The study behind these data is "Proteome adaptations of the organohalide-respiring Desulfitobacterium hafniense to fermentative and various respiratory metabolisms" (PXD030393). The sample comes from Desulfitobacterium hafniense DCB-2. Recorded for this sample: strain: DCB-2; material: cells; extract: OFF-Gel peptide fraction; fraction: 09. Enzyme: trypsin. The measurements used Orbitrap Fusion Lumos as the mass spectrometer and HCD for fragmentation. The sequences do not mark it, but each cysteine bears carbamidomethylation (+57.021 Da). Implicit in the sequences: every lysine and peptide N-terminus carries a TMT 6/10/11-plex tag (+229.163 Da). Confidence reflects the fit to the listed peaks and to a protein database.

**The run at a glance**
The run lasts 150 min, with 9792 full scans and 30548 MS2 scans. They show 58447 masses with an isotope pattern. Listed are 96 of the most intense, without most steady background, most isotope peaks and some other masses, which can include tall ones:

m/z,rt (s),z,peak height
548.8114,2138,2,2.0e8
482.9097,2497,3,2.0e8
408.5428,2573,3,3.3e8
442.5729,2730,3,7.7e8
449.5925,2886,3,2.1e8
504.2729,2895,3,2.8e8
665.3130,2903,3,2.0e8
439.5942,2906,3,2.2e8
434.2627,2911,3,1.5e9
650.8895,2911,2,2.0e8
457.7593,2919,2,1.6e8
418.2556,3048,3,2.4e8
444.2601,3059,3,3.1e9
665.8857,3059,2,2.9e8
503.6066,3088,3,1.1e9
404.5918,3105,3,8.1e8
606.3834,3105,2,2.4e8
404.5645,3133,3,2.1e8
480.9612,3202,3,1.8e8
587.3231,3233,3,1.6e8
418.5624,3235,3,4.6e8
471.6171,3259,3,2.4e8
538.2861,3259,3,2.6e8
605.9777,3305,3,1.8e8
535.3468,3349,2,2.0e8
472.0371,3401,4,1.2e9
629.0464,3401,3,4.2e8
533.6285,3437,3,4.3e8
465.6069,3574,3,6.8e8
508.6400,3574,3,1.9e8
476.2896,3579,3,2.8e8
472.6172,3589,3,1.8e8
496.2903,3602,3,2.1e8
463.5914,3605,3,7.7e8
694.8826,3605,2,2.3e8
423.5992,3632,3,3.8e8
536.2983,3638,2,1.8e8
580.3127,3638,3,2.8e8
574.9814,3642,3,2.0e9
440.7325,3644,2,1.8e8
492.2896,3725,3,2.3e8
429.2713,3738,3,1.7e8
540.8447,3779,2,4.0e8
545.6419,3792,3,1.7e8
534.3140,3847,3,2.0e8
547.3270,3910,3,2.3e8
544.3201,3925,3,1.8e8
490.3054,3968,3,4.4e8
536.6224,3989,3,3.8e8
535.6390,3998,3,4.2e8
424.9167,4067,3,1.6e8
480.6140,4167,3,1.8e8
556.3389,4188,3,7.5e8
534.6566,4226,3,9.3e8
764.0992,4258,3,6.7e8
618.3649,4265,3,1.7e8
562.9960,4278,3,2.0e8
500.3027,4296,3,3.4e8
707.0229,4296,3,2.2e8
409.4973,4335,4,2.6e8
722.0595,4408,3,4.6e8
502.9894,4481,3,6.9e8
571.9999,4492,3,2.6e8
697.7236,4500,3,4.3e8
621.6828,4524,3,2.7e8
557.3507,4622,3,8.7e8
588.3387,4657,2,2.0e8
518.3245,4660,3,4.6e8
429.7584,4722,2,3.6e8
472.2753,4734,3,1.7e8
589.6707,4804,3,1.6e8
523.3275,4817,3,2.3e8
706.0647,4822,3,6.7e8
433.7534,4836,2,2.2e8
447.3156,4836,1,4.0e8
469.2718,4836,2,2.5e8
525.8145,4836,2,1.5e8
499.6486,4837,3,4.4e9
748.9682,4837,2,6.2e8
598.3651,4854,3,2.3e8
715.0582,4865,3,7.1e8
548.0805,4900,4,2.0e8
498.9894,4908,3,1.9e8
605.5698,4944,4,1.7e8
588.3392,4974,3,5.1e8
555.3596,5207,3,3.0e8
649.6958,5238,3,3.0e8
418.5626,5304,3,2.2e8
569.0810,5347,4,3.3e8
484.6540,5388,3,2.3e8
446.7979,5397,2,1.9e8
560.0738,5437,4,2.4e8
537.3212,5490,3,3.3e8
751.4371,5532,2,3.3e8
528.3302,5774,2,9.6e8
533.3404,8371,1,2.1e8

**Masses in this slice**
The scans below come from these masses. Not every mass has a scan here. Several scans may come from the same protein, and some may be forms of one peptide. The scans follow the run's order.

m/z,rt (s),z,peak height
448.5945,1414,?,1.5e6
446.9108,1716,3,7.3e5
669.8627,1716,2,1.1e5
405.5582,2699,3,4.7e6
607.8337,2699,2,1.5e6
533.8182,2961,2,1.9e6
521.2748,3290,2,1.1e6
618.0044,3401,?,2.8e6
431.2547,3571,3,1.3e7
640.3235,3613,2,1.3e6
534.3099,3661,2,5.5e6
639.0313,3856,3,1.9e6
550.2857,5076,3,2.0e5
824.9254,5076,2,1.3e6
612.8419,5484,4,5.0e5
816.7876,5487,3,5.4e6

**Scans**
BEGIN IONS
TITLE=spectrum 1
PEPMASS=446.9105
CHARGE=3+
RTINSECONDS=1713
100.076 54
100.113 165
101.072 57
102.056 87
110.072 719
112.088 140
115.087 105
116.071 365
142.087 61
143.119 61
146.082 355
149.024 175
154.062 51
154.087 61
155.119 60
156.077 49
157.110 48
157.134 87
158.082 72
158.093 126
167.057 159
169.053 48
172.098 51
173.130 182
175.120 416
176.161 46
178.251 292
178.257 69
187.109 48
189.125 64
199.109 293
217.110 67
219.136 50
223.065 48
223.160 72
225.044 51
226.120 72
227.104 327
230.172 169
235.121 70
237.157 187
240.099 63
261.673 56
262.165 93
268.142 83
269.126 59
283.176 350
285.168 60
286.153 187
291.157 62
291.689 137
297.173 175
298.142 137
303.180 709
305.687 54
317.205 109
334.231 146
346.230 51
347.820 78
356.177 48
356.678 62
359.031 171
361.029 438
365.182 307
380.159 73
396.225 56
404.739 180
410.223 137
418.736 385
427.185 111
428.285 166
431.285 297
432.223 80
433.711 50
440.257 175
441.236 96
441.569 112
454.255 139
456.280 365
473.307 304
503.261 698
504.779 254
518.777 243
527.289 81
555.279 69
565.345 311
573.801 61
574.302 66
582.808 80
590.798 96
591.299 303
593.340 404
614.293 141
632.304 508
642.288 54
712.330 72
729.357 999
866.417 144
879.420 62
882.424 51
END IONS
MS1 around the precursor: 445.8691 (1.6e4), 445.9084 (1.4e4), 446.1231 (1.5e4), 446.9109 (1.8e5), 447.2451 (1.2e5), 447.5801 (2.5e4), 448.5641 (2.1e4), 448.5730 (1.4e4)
Peak assignments:
175.120  y1 +R
303.180  y2 +Q
432.223  y3 +E
503.261  y4 +A
632.304  y5 +E
729.357  y6 +P
365.182  y6++
866.417  y7 +H
433.711  y7++
317.205  b1 +S
473.307  b2 +R
237.157  b2++
305.687  b3++ +H
418.736  b5++ +PE
454.255  b6++ +A
518.777  b7++ +E
582.808  b8++ +Q
157.110  y1-H2O
158.093  y1-NH3
285.168  y2-H2O
286.153  y2-NH3
614.293  y5-H2O
712.330  y6-NH3
356.177  y6-H2O++
456.280  b2-NH3
593.340  b3-NH3
297.173  b3-NH3++
410.223  b5-NH3++
573.801  b8-H2O++
441.236  precursor-NH3+++
199.109  int PE-CO
227.104  int PE
235.121  int HP
298.142  int PEA
427.185  int PEAE
101.072  immonium Q
102.056  immonium E
110.072  immonium H
112.088  immonium R-NH3
230.172  tag ion
441.569  precursor-NH3+++ M+1
574.302  b8-H2O++ M+1
Peptide candidates: {"SRHPEAEQR": "high, 99%"}

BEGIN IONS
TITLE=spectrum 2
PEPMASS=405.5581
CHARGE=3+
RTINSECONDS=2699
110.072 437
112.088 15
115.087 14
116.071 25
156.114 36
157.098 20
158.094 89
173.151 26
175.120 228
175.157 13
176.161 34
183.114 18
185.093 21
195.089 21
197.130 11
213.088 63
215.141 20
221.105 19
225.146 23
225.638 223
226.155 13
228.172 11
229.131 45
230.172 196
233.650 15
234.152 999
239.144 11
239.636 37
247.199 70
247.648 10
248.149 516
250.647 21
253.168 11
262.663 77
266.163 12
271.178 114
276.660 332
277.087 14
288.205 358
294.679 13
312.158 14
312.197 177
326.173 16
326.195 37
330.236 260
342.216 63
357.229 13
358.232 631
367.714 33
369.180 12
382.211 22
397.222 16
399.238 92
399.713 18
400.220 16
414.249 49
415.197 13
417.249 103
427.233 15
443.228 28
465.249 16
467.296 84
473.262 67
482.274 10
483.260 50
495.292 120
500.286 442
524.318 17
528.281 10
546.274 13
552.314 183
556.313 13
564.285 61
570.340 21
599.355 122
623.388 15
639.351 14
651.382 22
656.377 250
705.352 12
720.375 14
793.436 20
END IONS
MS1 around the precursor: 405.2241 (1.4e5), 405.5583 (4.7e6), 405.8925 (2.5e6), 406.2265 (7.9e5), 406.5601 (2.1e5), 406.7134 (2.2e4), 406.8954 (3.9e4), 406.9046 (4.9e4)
Peak assignments:
175.120  y1 +R
288.205  y2 +L
417.249  y3 +E
564.285  y4 +M[+15.9949]
720.375  y6 +GV
358.232  b1 +Q
495.292  b2 +H
248.149  b2++
552.314  b3 +G
276.660  b3++
651.382  b4 +V
326.195  b4++
399.713  b5++ +M[+15.9949]
158.094  y1-NH3
271.178  y2-NH3
399.238  y3-H2O
400.220  y3-NH3
500.286  y4-CH4SO
546.274  y4-H2O
599.355  y5-CH4SO
656.377  y6-CH4SO
793.436  y7-CH4SO
239.144  b2-H2O++
239.636  b2-NH3++
330.236  a1
467.296  a2
524.318  a3
623.388  a4
157.098  int GV
195.089  int HG
277.087  int M[+15.9949]E
110.072  immonium H
112.088  immonium R-NH3
230.172  tag ion
Peptide candidates: {"QHGVM[+15.9949]ELR": "high, 99%"}

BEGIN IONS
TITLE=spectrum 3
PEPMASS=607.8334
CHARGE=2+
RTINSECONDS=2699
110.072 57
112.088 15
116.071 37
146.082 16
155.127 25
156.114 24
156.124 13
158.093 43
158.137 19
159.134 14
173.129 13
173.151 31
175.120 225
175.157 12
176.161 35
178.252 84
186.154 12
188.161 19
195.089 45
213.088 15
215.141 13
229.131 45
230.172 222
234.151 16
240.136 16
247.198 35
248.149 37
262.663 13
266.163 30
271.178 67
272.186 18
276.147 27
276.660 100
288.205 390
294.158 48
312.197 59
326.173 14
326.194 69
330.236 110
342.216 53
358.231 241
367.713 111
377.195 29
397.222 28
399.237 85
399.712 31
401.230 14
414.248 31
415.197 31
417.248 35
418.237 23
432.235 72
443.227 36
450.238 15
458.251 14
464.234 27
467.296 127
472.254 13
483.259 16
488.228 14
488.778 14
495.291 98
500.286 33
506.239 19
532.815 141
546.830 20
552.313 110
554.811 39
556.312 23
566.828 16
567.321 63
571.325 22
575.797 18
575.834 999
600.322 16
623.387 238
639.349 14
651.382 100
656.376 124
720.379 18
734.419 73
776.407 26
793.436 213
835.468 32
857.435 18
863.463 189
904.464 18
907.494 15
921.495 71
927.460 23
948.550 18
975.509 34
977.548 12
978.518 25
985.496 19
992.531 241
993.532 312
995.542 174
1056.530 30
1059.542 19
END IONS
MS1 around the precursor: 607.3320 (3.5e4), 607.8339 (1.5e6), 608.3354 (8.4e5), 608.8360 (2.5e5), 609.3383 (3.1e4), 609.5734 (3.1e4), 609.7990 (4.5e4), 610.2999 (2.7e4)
Same neutral mass as scan 2, in a different charge state and at about the same time. Shared peaks include scan 2's b3, b4, b4++, b5++, y1, y2, y3 and y6.
Peak assignments:
175.120  y1 +R
288.205  y2 +L
417.248  y3 +E
720.379  y6 +GVM[+15.9949]
857.435  y7 +H
358.231  b1 +Q
495.291  b2 +H
552.313  b3 +G
651.382  b4 +V
326.194  b4++
399.712  b5++ +M[+15.9949]
927.460  b6 +E
464.234  b6++
158.093  y1-NH3
271.178  y2-NH3
399.237  y3-H2O
500.286  y4-CH4SO
656.376  y6-CH4SO
793.436  y7-CH4SO
734.419  b5-CH4SO
863.463  b6-CH4SO
330.236  a1
467.296  a2
623.387  a4
575.834  precursor-CH4SO++
294.158  int HGV
110.072  immonium H
112.088  immonium R-NH3
230.172  tag ion
Peptide candidates: {"QHGVM[+15.9949]ELR": "high, 99%"}

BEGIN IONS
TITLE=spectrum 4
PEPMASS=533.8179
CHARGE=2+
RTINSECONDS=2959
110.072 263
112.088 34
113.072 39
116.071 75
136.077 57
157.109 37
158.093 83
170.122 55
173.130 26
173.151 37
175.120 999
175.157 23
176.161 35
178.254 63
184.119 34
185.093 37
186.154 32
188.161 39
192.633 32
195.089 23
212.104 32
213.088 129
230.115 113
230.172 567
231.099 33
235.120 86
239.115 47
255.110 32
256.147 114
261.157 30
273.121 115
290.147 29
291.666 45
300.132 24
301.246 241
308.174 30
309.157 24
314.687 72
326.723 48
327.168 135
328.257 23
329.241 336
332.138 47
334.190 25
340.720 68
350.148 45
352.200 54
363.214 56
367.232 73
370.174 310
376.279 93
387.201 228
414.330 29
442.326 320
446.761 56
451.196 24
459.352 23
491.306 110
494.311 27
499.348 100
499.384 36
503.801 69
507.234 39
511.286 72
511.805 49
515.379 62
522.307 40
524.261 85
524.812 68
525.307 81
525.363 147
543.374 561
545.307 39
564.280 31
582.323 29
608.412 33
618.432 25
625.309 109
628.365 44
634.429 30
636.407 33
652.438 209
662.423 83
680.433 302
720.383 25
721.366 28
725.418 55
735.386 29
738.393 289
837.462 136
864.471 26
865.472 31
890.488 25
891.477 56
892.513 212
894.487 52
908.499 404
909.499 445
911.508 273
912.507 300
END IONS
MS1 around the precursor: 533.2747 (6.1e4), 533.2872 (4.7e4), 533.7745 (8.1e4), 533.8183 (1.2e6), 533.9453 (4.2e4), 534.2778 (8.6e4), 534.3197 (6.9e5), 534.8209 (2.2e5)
Peak assignments:
175.120  y1 +R
290.147  y2 +D
387.201  y3 +P
524.261  y4 +H
625.309  y5 +T
738.393  y6 +L
329.241  b1 +V
442.326  b2 +L
543.374  b3 +T
680.433  b4 +H
340.720  b4++
892.513  b6 +PD
446.761  b6++
157.109  y1-H2O
158.093  y1-NH3
273.121  y2-NH3
370.174  y3-NH3
507.234  y4-NH3
720.383  y6-H2O
721.366  y6-NH3
525.363  b3-H2O
662.423  b4-H2O
301.246  a1
414.330  a2
515.379  a3
652.438  a4
524.812  precursor-H2O++
525.307  precursor-NH3++
185.093  int PD-CO
213.088  int PD
235.120  int HP
239.115  int TH
334.190  int LTH-H2O
350.148  int HPD
352.200  int LTH
451.196  int THPD
110.072  immonium H
112.088  immonium R-NH3
230.172  tag ion
Peptide candidates: {"VLTHPDR": "high, 99%"}

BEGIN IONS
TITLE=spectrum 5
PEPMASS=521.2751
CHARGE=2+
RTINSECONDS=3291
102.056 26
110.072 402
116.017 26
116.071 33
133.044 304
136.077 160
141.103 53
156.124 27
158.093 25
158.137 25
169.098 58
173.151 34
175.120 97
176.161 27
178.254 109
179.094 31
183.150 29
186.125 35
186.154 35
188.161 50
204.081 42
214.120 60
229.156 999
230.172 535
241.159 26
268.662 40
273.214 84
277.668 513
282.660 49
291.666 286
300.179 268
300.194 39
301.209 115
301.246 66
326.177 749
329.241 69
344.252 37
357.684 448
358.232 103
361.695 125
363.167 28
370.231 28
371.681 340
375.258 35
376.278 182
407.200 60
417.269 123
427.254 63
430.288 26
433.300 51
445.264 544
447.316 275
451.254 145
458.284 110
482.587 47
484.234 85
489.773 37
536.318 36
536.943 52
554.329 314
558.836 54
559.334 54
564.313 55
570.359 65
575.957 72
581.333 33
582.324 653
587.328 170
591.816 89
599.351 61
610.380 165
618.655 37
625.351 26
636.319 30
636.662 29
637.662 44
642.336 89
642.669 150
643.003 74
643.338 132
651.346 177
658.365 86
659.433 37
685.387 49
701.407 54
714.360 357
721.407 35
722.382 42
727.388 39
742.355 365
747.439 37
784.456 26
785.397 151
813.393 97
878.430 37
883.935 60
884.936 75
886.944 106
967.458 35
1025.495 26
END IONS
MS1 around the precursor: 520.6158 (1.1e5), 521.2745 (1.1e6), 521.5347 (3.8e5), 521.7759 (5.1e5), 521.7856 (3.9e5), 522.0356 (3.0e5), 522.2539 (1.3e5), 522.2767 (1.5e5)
Peak assignments:
229.156  y2 +PL
300.194  y3 +A
301.209  b1 +A
358.232  b2 +G
445.264  b3 +S
582.324  b4 +H
291.666  b4++
742.355  b5 +C
371.681  b5++
813.393  b6 +A
407.200  b6++
427.254  b3-H2O
564.313  b4-H2O
282.660  b4-H2O++
273.214  a1
417.269  a3
554.329  a4
714.360  a5
785.397  a6
110.072  immonium H
133.044  immonium C(cam)
230.172  tag ion
Peptide candidates: {"AGSHCAPL": "fairly high, 95%"}

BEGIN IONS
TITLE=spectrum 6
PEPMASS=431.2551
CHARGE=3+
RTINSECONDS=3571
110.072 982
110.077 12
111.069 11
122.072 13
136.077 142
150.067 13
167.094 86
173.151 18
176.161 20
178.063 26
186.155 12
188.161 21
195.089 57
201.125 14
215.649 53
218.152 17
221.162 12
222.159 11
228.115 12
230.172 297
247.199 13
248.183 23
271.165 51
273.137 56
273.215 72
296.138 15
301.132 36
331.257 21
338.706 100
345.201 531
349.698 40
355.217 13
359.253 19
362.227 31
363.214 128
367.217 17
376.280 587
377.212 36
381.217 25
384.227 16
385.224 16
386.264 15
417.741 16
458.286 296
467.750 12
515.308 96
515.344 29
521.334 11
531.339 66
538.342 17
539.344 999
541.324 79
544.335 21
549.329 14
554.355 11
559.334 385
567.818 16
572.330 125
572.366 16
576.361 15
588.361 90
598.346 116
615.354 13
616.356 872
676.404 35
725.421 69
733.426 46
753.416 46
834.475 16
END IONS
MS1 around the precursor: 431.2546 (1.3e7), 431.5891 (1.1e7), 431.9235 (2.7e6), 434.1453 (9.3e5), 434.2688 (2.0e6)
Peak assignments:
376.280  y1 +K
539.344  y2 +Y
676.404  y3 +H
338.706  y3++
733.426  y4 +G
367.217  y4++
834.475  y5 +T
417.741  y5++
345.201  b1 +D
458.286  b2 +I
559.334  b3 +T
616.356  b4 +G
753.416  b5 +H
377.212  b5++
359.253  y1-NH3
521.334  y2-H2O
541.324  b3-H2O
598.346  b4-H2O
531.339  a3
588.361  a4
725.421  a5
167.094  int GH-CO
195.089  int GH
273.137  int HY-CO
296.138  int TGH
301.132  int HY
110.072  immonium H
136.077  immonium Y
230.172  tag ion
Peptide candidates: {"DITGHYK": "high, 99%"}

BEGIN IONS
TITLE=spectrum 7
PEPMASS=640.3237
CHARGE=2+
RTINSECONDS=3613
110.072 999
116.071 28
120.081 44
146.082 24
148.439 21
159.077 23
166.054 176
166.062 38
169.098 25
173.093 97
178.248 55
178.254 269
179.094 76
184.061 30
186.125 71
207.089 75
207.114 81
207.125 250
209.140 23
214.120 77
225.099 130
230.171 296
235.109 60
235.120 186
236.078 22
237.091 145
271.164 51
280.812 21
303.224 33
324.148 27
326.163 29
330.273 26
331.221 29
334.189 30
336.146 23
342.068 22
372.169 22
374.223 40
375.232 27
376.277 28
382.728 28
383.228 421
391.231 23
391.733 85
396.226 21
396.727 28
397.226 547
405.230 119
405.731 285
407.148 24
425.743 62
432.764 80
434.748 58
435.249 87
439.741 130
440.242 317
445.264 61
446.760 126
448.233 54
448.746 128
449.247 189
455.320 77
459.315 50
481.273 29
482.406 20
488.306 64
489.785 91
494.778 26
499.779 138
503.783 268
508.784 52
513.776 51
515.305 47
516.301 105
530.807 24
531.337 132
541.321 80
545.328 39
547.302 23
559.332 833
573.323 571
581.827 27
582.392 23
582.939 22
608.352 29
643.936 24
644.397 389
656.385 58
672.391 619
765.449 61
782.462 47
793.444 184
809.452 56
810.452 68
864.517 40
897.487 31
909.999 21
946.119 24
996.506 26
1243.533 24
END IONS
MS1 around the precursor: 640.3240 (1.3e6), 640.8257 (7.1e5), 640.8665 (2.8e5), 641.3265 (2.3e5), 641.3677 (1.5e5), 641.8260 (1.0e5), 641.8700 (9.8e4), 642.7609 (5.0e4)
Peak assignments:
166.054  y1 +M[+15.9949]
237.091  y2 +A
331.221  b1 +T
445.264  b3 +GG
516.301  b4 +A
573.323  b5 +G
672.391  b6 +V
809.452  b7 +H
405.230  b7++
448.746  b8++ +S
173.093  y2-CH4SO
396.226  b7-H2O++
439.741  b8-H2O++
303.224  a1
488.306  a4
545.328  a5
644.397  a6
372.169  int HSF
110.072  immonium H
120.081  immonium F
230.171  tag ion
Peptide candidates: {"TGGAGVHSFAM[+15.9949]": "high, 99%"}

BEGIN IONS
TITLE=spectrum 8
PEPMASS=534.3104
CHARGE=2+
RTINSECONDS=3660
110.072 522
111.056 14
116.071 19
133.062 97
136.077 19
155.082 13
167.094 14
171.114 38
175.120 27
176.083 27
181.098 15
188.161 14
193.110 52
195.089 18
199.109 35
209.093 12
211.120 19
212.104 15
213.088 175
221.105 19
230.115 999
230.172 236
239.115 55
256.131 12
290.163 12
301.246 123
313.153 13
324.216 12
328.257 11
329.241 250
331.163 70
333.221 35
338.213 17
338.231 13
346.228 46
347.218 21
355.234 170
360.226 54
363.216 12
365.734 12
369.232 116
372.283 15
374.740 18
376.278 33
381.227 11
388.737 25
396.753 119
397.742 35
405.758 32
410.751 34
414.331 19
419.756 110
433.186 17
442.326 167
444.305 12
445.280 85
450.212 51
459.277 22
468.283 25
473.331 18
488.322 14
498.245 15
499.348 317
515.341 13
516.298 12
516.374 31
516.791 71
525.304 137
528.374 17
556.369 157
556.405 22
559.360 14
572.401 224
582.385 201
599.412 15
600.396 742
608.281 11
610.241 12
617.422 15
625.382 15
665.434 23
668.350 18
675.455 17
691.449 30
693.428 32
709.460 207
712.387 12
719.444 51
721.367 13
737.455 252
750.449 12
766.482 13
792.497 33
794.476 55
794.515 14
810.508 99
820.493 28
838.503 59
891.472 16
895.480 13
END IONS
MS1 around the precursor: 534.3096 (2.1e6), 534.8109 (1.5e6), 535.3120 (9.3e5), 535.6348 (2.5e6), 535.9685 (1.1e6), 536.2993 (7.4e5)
Peak assignments:
133.062  y1 +N
230.115  y2 +P
331.163  y3 +T
329.241  b1 +V
442.326  b2 +L
499.348  b3 +G
600.396  b4 +T
737.455  b5 +H
369.232  b5++
838.503  b6 +T
419.756  b6++
468.283  b7++ +P
212.104  y2-H2O
213.088  y2-NH3
313.153  y3-H2O
450.212  y4-H2O
608.281  y6-H2O
721.367  y7-H2O
582.385  b4-H2O
719.444  b5-H2O
360.226  b5-H2O++
820.493  b6-H2O
410.751  b6-H2O++
459.277  b7-H2O++
301.246  a1
414.331  a2
572.401  a4
709.460  a5
810.508  a6
525.304  precursor-H2O++
171.114  int LG
181.098  int TP-H2O
199.109  int TP
211.120  int TH-CO
221.105  int TH-H2O
239.115  int TH
110.072  immonium H
230.172  tag ion
Peptide candidates: {"VLGTHTPN": "high, 99%"}

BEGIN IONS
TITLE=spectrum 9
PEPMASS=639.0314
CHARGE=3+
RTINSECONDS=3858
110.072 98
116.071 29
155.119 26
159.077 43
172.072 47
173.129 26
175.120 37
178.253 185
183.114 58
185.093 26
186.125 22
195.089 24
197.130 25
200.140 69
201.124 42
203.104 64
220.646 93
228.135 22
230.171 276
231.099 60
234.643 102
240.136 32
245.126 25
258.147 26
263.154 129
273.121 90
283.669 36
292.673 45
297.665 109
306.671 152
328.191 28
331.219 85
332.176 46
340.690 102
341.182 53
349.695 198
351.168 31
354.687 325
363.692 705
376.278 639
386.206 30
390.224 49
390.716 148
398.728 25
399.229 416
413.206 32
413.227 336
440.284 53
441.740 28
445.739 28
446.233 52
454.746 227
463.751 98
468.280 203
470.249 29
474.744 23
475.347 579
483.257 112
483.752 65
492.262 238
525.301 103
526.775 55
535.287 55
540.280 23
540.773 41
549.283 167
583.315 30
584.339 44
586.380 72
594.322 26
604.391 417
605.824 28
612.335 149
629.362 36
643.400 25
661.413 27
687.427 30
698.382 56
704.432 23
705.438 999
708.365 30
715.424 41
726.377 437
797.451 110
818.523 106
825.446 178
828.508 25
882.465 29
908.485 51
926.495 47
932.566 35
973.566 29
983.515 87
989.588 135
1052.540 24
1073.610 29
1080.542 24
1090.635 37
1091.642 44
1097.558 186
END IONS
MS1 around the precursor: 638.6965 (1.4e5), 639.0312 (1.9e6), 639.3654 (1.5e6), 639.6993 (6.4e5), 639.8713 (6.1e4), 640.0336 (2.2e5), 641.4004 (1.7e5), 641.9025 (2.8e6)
Peak assignments:
376.278  y1 +K
475.347  y2 +V
604.391  y3 +E
705.438  y4 +T
818.523  y5 +I
932.566  y6 +N
989.588  y7 +G
1090.635  y8 +T
331.219  b1 +T
468.280  b2 +H
234.643  b2++
525.301  b3 +G
263.154  b3++
612.335  b4 +S
306.671  b4++
726.377  b5 +N
363.692  b5++
825.446  b6 +V
413.227  b6++
926.495  b7 +T
463.751  b7++
983.515  b8 +G
492.262  b8++
1097.558  b9 +N
549.283  b9++
605.824  b10++ +I
586.380  y3-H2O
687.427  y4-H2O
1073.610  y8-NH3
594.322  b4-H2O
297.665  b4-H2O++
708.365  b5-H2O
354.687  b5-H2O++
908.485  b7-H2O
454.746  b7-H2O++
483.257  b8-H2O++
483.752  b8-NH3++
1080.542  b9-NH3
540.280  b9-H2O++
540.773  b9-NH3++
440.284  a2
584.339  a4
698.382  a5
797.451  a6
159.077  int TG
172.072  int GN
173.129  int VT-CO
183.114  int VT-H2O
195.089  int HG
200.140  int NI-CO
201.124  int VT
203.104  int TE-CO
228.135  int NI
231.099  int TE
240.136  int VTG-H2O
258.147  int VTG
273.121  int TGN
386.206  int TGNI
110.072  immonium H
230.171  tag ion
1091.642  y8 M+1
Peptide candidates: {"THGSNVTGNITEVK": "high, 99%"}

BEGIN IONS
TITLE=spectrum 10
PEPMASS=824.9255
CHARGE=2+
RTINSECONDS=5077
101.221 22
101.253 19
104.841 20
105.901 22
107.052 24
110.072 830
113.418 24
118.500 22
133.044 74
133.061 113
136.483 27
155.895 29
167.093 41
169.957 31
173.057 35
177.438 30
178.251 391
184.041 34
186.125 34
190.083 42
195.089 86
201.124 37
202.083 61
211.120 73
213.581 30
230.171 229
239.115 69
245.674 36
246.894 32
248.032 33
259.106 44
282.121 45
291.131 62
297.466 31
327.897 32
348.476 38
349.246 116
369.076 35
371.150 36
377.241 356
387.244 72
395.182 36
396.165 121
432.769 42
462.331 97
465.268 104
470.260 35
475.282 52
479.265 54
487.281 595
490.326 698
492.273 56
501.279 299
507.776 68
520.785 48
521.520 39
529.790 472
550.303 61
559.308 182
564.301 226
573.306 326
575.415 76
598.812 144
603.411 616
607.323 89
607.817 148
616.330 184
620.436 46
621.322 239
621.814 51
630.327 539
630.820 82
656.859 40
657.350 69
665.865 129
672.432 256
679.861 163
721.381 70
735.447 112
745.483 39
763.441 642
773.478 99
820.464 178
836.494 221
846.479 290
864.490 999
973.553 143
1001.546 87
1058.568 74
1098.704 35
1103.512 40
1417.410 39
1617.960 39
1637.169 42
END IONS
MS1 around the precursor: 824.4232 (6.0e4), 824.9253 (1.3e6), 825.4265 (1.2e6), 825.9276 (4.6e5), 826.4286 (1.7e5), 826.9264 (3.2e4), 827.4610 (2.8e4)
Peak assignments:
133.061  y1 +N
190.083  y2 +G
291.131  y3 +T
377.241  b1 +F
490.326  b2 +L
603.411  b3 +I
763.441  b4 +C
864.490  b5 +T
1001.546  b6 +H
501.279  b6++
1058.568  b7 +G
529.790  b7++
573.306  b8++ +S
630.327  b9++ +N
679.861  b10++ +V
173.057  y2-NH3
846.479  b5-H2O
492.273  b6-H2O++
520.785  b7-H2O++
564.301  b8-H2O++
621.322  b9-H2O++
621.814  b9-NH3++
721.381  b11-H2O++
349.246  a1
462.331  a2
575.415  a3
735.447  a4
836.494  a5
973.553  a6
167.093  int HG-CO
195.089  int HG
201.124  int VT
202.083  int SN
211.120  int TH-CO
239.115  int TH
259.106  int GSN
282.121  int HGS
396.165  int HGSN
110.072  immonium H
133.044  immonium C(cam)
230.171  tag ion
Peptide candidates: {"FLICTHGSNVTGN": "high, 99%"}

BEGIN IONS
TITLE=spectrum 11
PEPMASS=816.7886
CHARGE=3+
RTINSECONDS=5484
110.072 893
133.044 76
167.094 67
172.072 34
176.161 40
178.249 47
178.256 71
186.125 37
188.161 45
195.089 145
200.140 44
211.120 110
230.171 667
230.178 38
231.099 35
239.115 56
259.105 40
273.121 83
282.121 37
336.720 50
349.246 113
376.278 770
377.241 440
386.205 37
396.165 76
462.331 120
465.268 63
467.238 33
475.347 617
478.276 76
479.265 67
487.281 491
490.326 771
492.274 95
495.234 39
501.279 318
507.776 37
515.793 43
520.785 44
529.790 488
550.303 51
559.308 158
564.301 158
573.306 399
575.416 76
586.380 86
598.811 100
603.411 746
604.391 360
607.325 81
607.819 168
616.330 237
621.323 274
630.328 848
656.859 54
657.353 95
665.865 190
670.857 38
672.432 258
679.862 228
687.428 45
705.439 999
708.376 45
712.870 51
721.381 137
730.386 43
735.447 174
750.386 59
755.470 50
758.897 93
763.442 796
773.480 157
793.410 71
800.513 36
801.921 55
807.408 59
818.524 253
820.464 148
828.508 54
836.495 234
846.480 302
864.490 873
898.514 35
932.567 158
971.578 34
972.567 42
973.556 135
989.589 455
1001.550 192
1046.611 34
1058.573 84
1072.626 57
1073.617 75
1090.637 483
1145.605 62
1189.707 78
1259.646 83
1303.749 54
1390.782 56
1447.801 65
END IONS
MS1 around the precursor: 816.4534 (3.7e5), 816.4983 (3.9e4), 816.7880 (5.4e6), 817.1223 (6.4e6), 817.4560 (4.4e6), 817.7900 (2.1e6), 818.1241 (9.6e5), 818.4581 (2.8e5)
Relative to scan 9, the neutral mass is about 533.27 Da heavier. The peaks in common include that scan's y1, y2, y3, y4, y5, y6, y7 and y8. Shifted by that mass, divided by the ion's charge: scan 9's b1 to 864.490 (b5 here), b2 to 1001.550 (b6 here), b2++ to 501.279 (b6++ here), b3 to 1058.573 (b7 here), b3++ to 529.790 (b7++ here).
Peak assignments:
376.278  y1 +K
475.347  y2 +V
604.391  y3 +E
705.439  y4 +T
818.524  y5 +I
932.567  y6 +N
989.589  y7 +G
1090.637  y8 +T
1189.707  y9 +V
1303.749  y10 +N
1390.782  y11 +S
1447.801  y12 +G
377.241  b1 +F
490.326  b2 +L
603.411  b3 +I
763.442  b4 +C
864.490  b5 +T
1001.550  b6 +H
501.279  b6++
1058.573  b7 +G
529.790  b7++
1145.605  b8 +S
573.306  b8++
1259.646  b9 +N
630.328  b9++
679.862  b10++ +V
730.386  b11++ +T
758.897  b12++ +G
586.380  y3-H2O
687.428  y4-H2O
800.513  y5-H2O
971.578  y7-H2O
972.567  y7-NH3
1072.626  y8-H2O
1073.617  y8-NH3
846.480  b5-H2O
492.274  b6-H2O++
520.785  b7-H2O++
564.301  b8-H2O++
621.323  b9-H2O++
670.857  b10-H2O++
721.381  b11-H2O++
750.386  b12-NH3++
807.408  b13-NH3++
349.246  a1
462.331  a2
575.416  a3
735.447  a4
836.495  a5
973.556  a6
167.094  int HG-CO
172.072  int GN
195.089  int HG
211.120  int TH-CO
231.099  int TE
239.115  int TH
259.105  int GSN
273.121  int TGN
282.121  int HGS
386.205  int TGNI
396.165  int HGSN
110.072  immonium H
133.044  immonium C(cam)
230.171  tag ion
Peptide candidates: {"FLICTHGSNVTGNITEVK": "high, 99%"}

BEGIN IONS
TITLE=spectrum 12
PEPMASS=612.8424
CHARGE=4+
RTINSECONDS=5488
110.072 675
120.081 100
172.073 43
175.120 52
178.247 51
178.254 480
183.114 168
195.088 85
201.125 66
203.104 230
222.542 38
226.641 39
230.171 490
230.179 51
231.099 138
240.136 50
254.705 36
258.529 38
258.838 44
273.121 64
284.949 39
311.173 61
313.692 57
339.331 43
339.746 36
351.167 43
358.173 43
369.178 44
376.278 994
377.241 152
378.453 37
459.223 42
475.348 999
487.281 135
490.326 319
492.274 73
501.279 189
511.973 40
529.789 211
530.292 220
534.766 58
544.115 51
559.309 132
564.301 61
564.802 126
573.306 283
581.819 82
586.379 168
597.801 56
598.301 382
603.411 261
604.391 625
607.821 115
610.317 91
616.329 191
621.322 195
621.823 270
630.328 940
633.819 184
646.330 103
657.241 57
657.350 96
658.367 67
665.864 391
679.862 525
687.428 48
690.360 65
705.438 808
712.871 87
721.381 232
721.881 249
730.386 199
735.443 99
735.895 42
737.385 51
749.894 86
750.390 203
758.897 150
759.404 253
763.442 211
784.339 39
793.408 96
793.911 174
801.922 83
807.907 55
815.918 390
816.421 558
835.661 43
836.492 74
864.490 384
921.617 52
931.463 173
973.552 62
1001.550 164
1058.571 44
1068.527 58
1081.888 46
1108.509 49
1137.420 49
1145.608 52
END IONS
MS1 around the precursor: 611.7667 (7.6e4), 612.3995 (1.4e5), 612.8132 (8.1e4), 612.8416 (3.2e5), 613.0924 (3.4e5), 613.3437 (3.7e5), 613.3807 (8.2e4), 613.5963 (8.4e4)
Same neutral mass as scan 11, at another charge and at about the same time. Shared peaks include that scan's b9++, b10++, b11++, b12++, y1, y2, y3 and y4.
Peak assignments:
376.278  y1 +K
475.348  y2 +V
604.391  y3 +E
705.438  y4 +T
377.241  b1 +F
490.326  b2 +L
603.411  b3 +I
763.442  b4 +C
864.490  b5 +T
1001.550  b6 +H
501.279  b6++
1058.571  b7 +G
529.789  b7++
1145.608  b8 +S
573.306  b8++
630.328  b9++ +N
679.862  b10++ +V
730.386  b11++ +T
758.897  b12++ +G
815.918  b13++ +N
586.379  y3-H2O
687.428  y4-H2O
492.274  b6-H2O++
564.301  b8-H2O++
621.322  b9-H2O++
721.381  b11-H2O++
749.894  b12-H2O++
750.390  b12-NH3++
735.443  a4
836.492  a5
973.552  a6
172.073  int GN
183.114  int VT-H2O
195.088  int HG
201.125  int VT
203.104  int TE-CO
231.099  int TE
273.121  int TGN
358.173  int GSNV
110.072  immonium H
120.081  immonium F
230.171  tag ion
530.292  b7++ M+1
621.823  b9-H2O++ M+1
721.881  b11-H2O++ M+1
759.404  b12++ M+1
816.421  b13++ M+1
Peptide candidates: {"FLICTHGSNVTGNITEVK": "high, 99%"}

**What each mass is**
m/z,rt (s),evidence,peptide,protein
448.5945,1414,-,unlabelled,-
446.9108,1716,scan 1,SRHPEAEQR,D-isomer specific 2-hydroxyacid dehydrogenase NAD-binding (B8FRA5)
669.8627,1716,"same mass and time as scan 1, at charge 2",SRHPEAEQR,D-isomer specific 2-hydroxyacid dehydrogenase NAD-binding (B8FRA5)
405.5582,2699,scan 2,QHGVM[+15.9949]ELR,ATP-dependent DNA helicase RecG (B8FS62)
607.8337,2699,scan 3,QHGVM[+15.9949]ELR,ATP-dependent DNA helicase RecG (B8FS62)
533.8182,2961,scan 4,VLTHPDR,ATP-dependent DNA helicase RecG (B8FS62)
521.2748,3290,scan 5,AGSHCAPL,cysteine desulfurase (B8FSD7)
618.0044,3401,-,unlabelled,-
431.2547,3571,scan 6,DITGHYK,ATP-dependent DNA helicase RecG (B8FS62)
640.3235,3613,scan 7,TGGAGVHSFAM[+15.9949],cysteine desulfurase (B8FSD7)
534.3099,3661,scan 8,VLGTHTPN,D-isomer specific 2-hydroxyacid dehydrogenase NAD-binding (B8FRA5)
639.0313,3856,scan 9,THGSNVTGNITEVK,cysteine desulfurase (B8FSD7)
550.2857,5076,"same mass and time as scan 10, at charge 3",FLICTHGSNVTGN,cysteine desulfurase (B8FSD7)
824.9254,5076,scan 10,FLICTHGSNVTGN,cysteine desulfurase (B8FSD7)
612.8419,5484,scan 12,FLICTHGSNVTGNITEVK,cysteine desulfurase (B8FSD7)
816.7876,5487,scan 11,FLICTHGSNVTGNITEVK,cysteine desulfurase (B8FSD7)

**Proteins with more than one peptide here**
- Scans 1 and 8: 2 peptides of D-isomer specific 2-hydroxyacid dehydrogenase NAD-binding (Dhaf_1980, B8FRA5). These scans cover residues 101-108 and 189-197 of its 337 residues.
- Scans 2, 3, 4 and 6: 3 peptides of ATP-dependent DNA helicase RecG (Dhaf_3834, B8FS62). These scans cover residues 59-65, 751-758 and 779-785 of its 805 residues.
- Scans 5, 7, 9, 10, 11 and 12: 5 peptides of cysteine desulfurase (Dhaf_3910, B8FSD7). These scans cover residues 136-153, 217-227 and 327-334 of its 376 residues.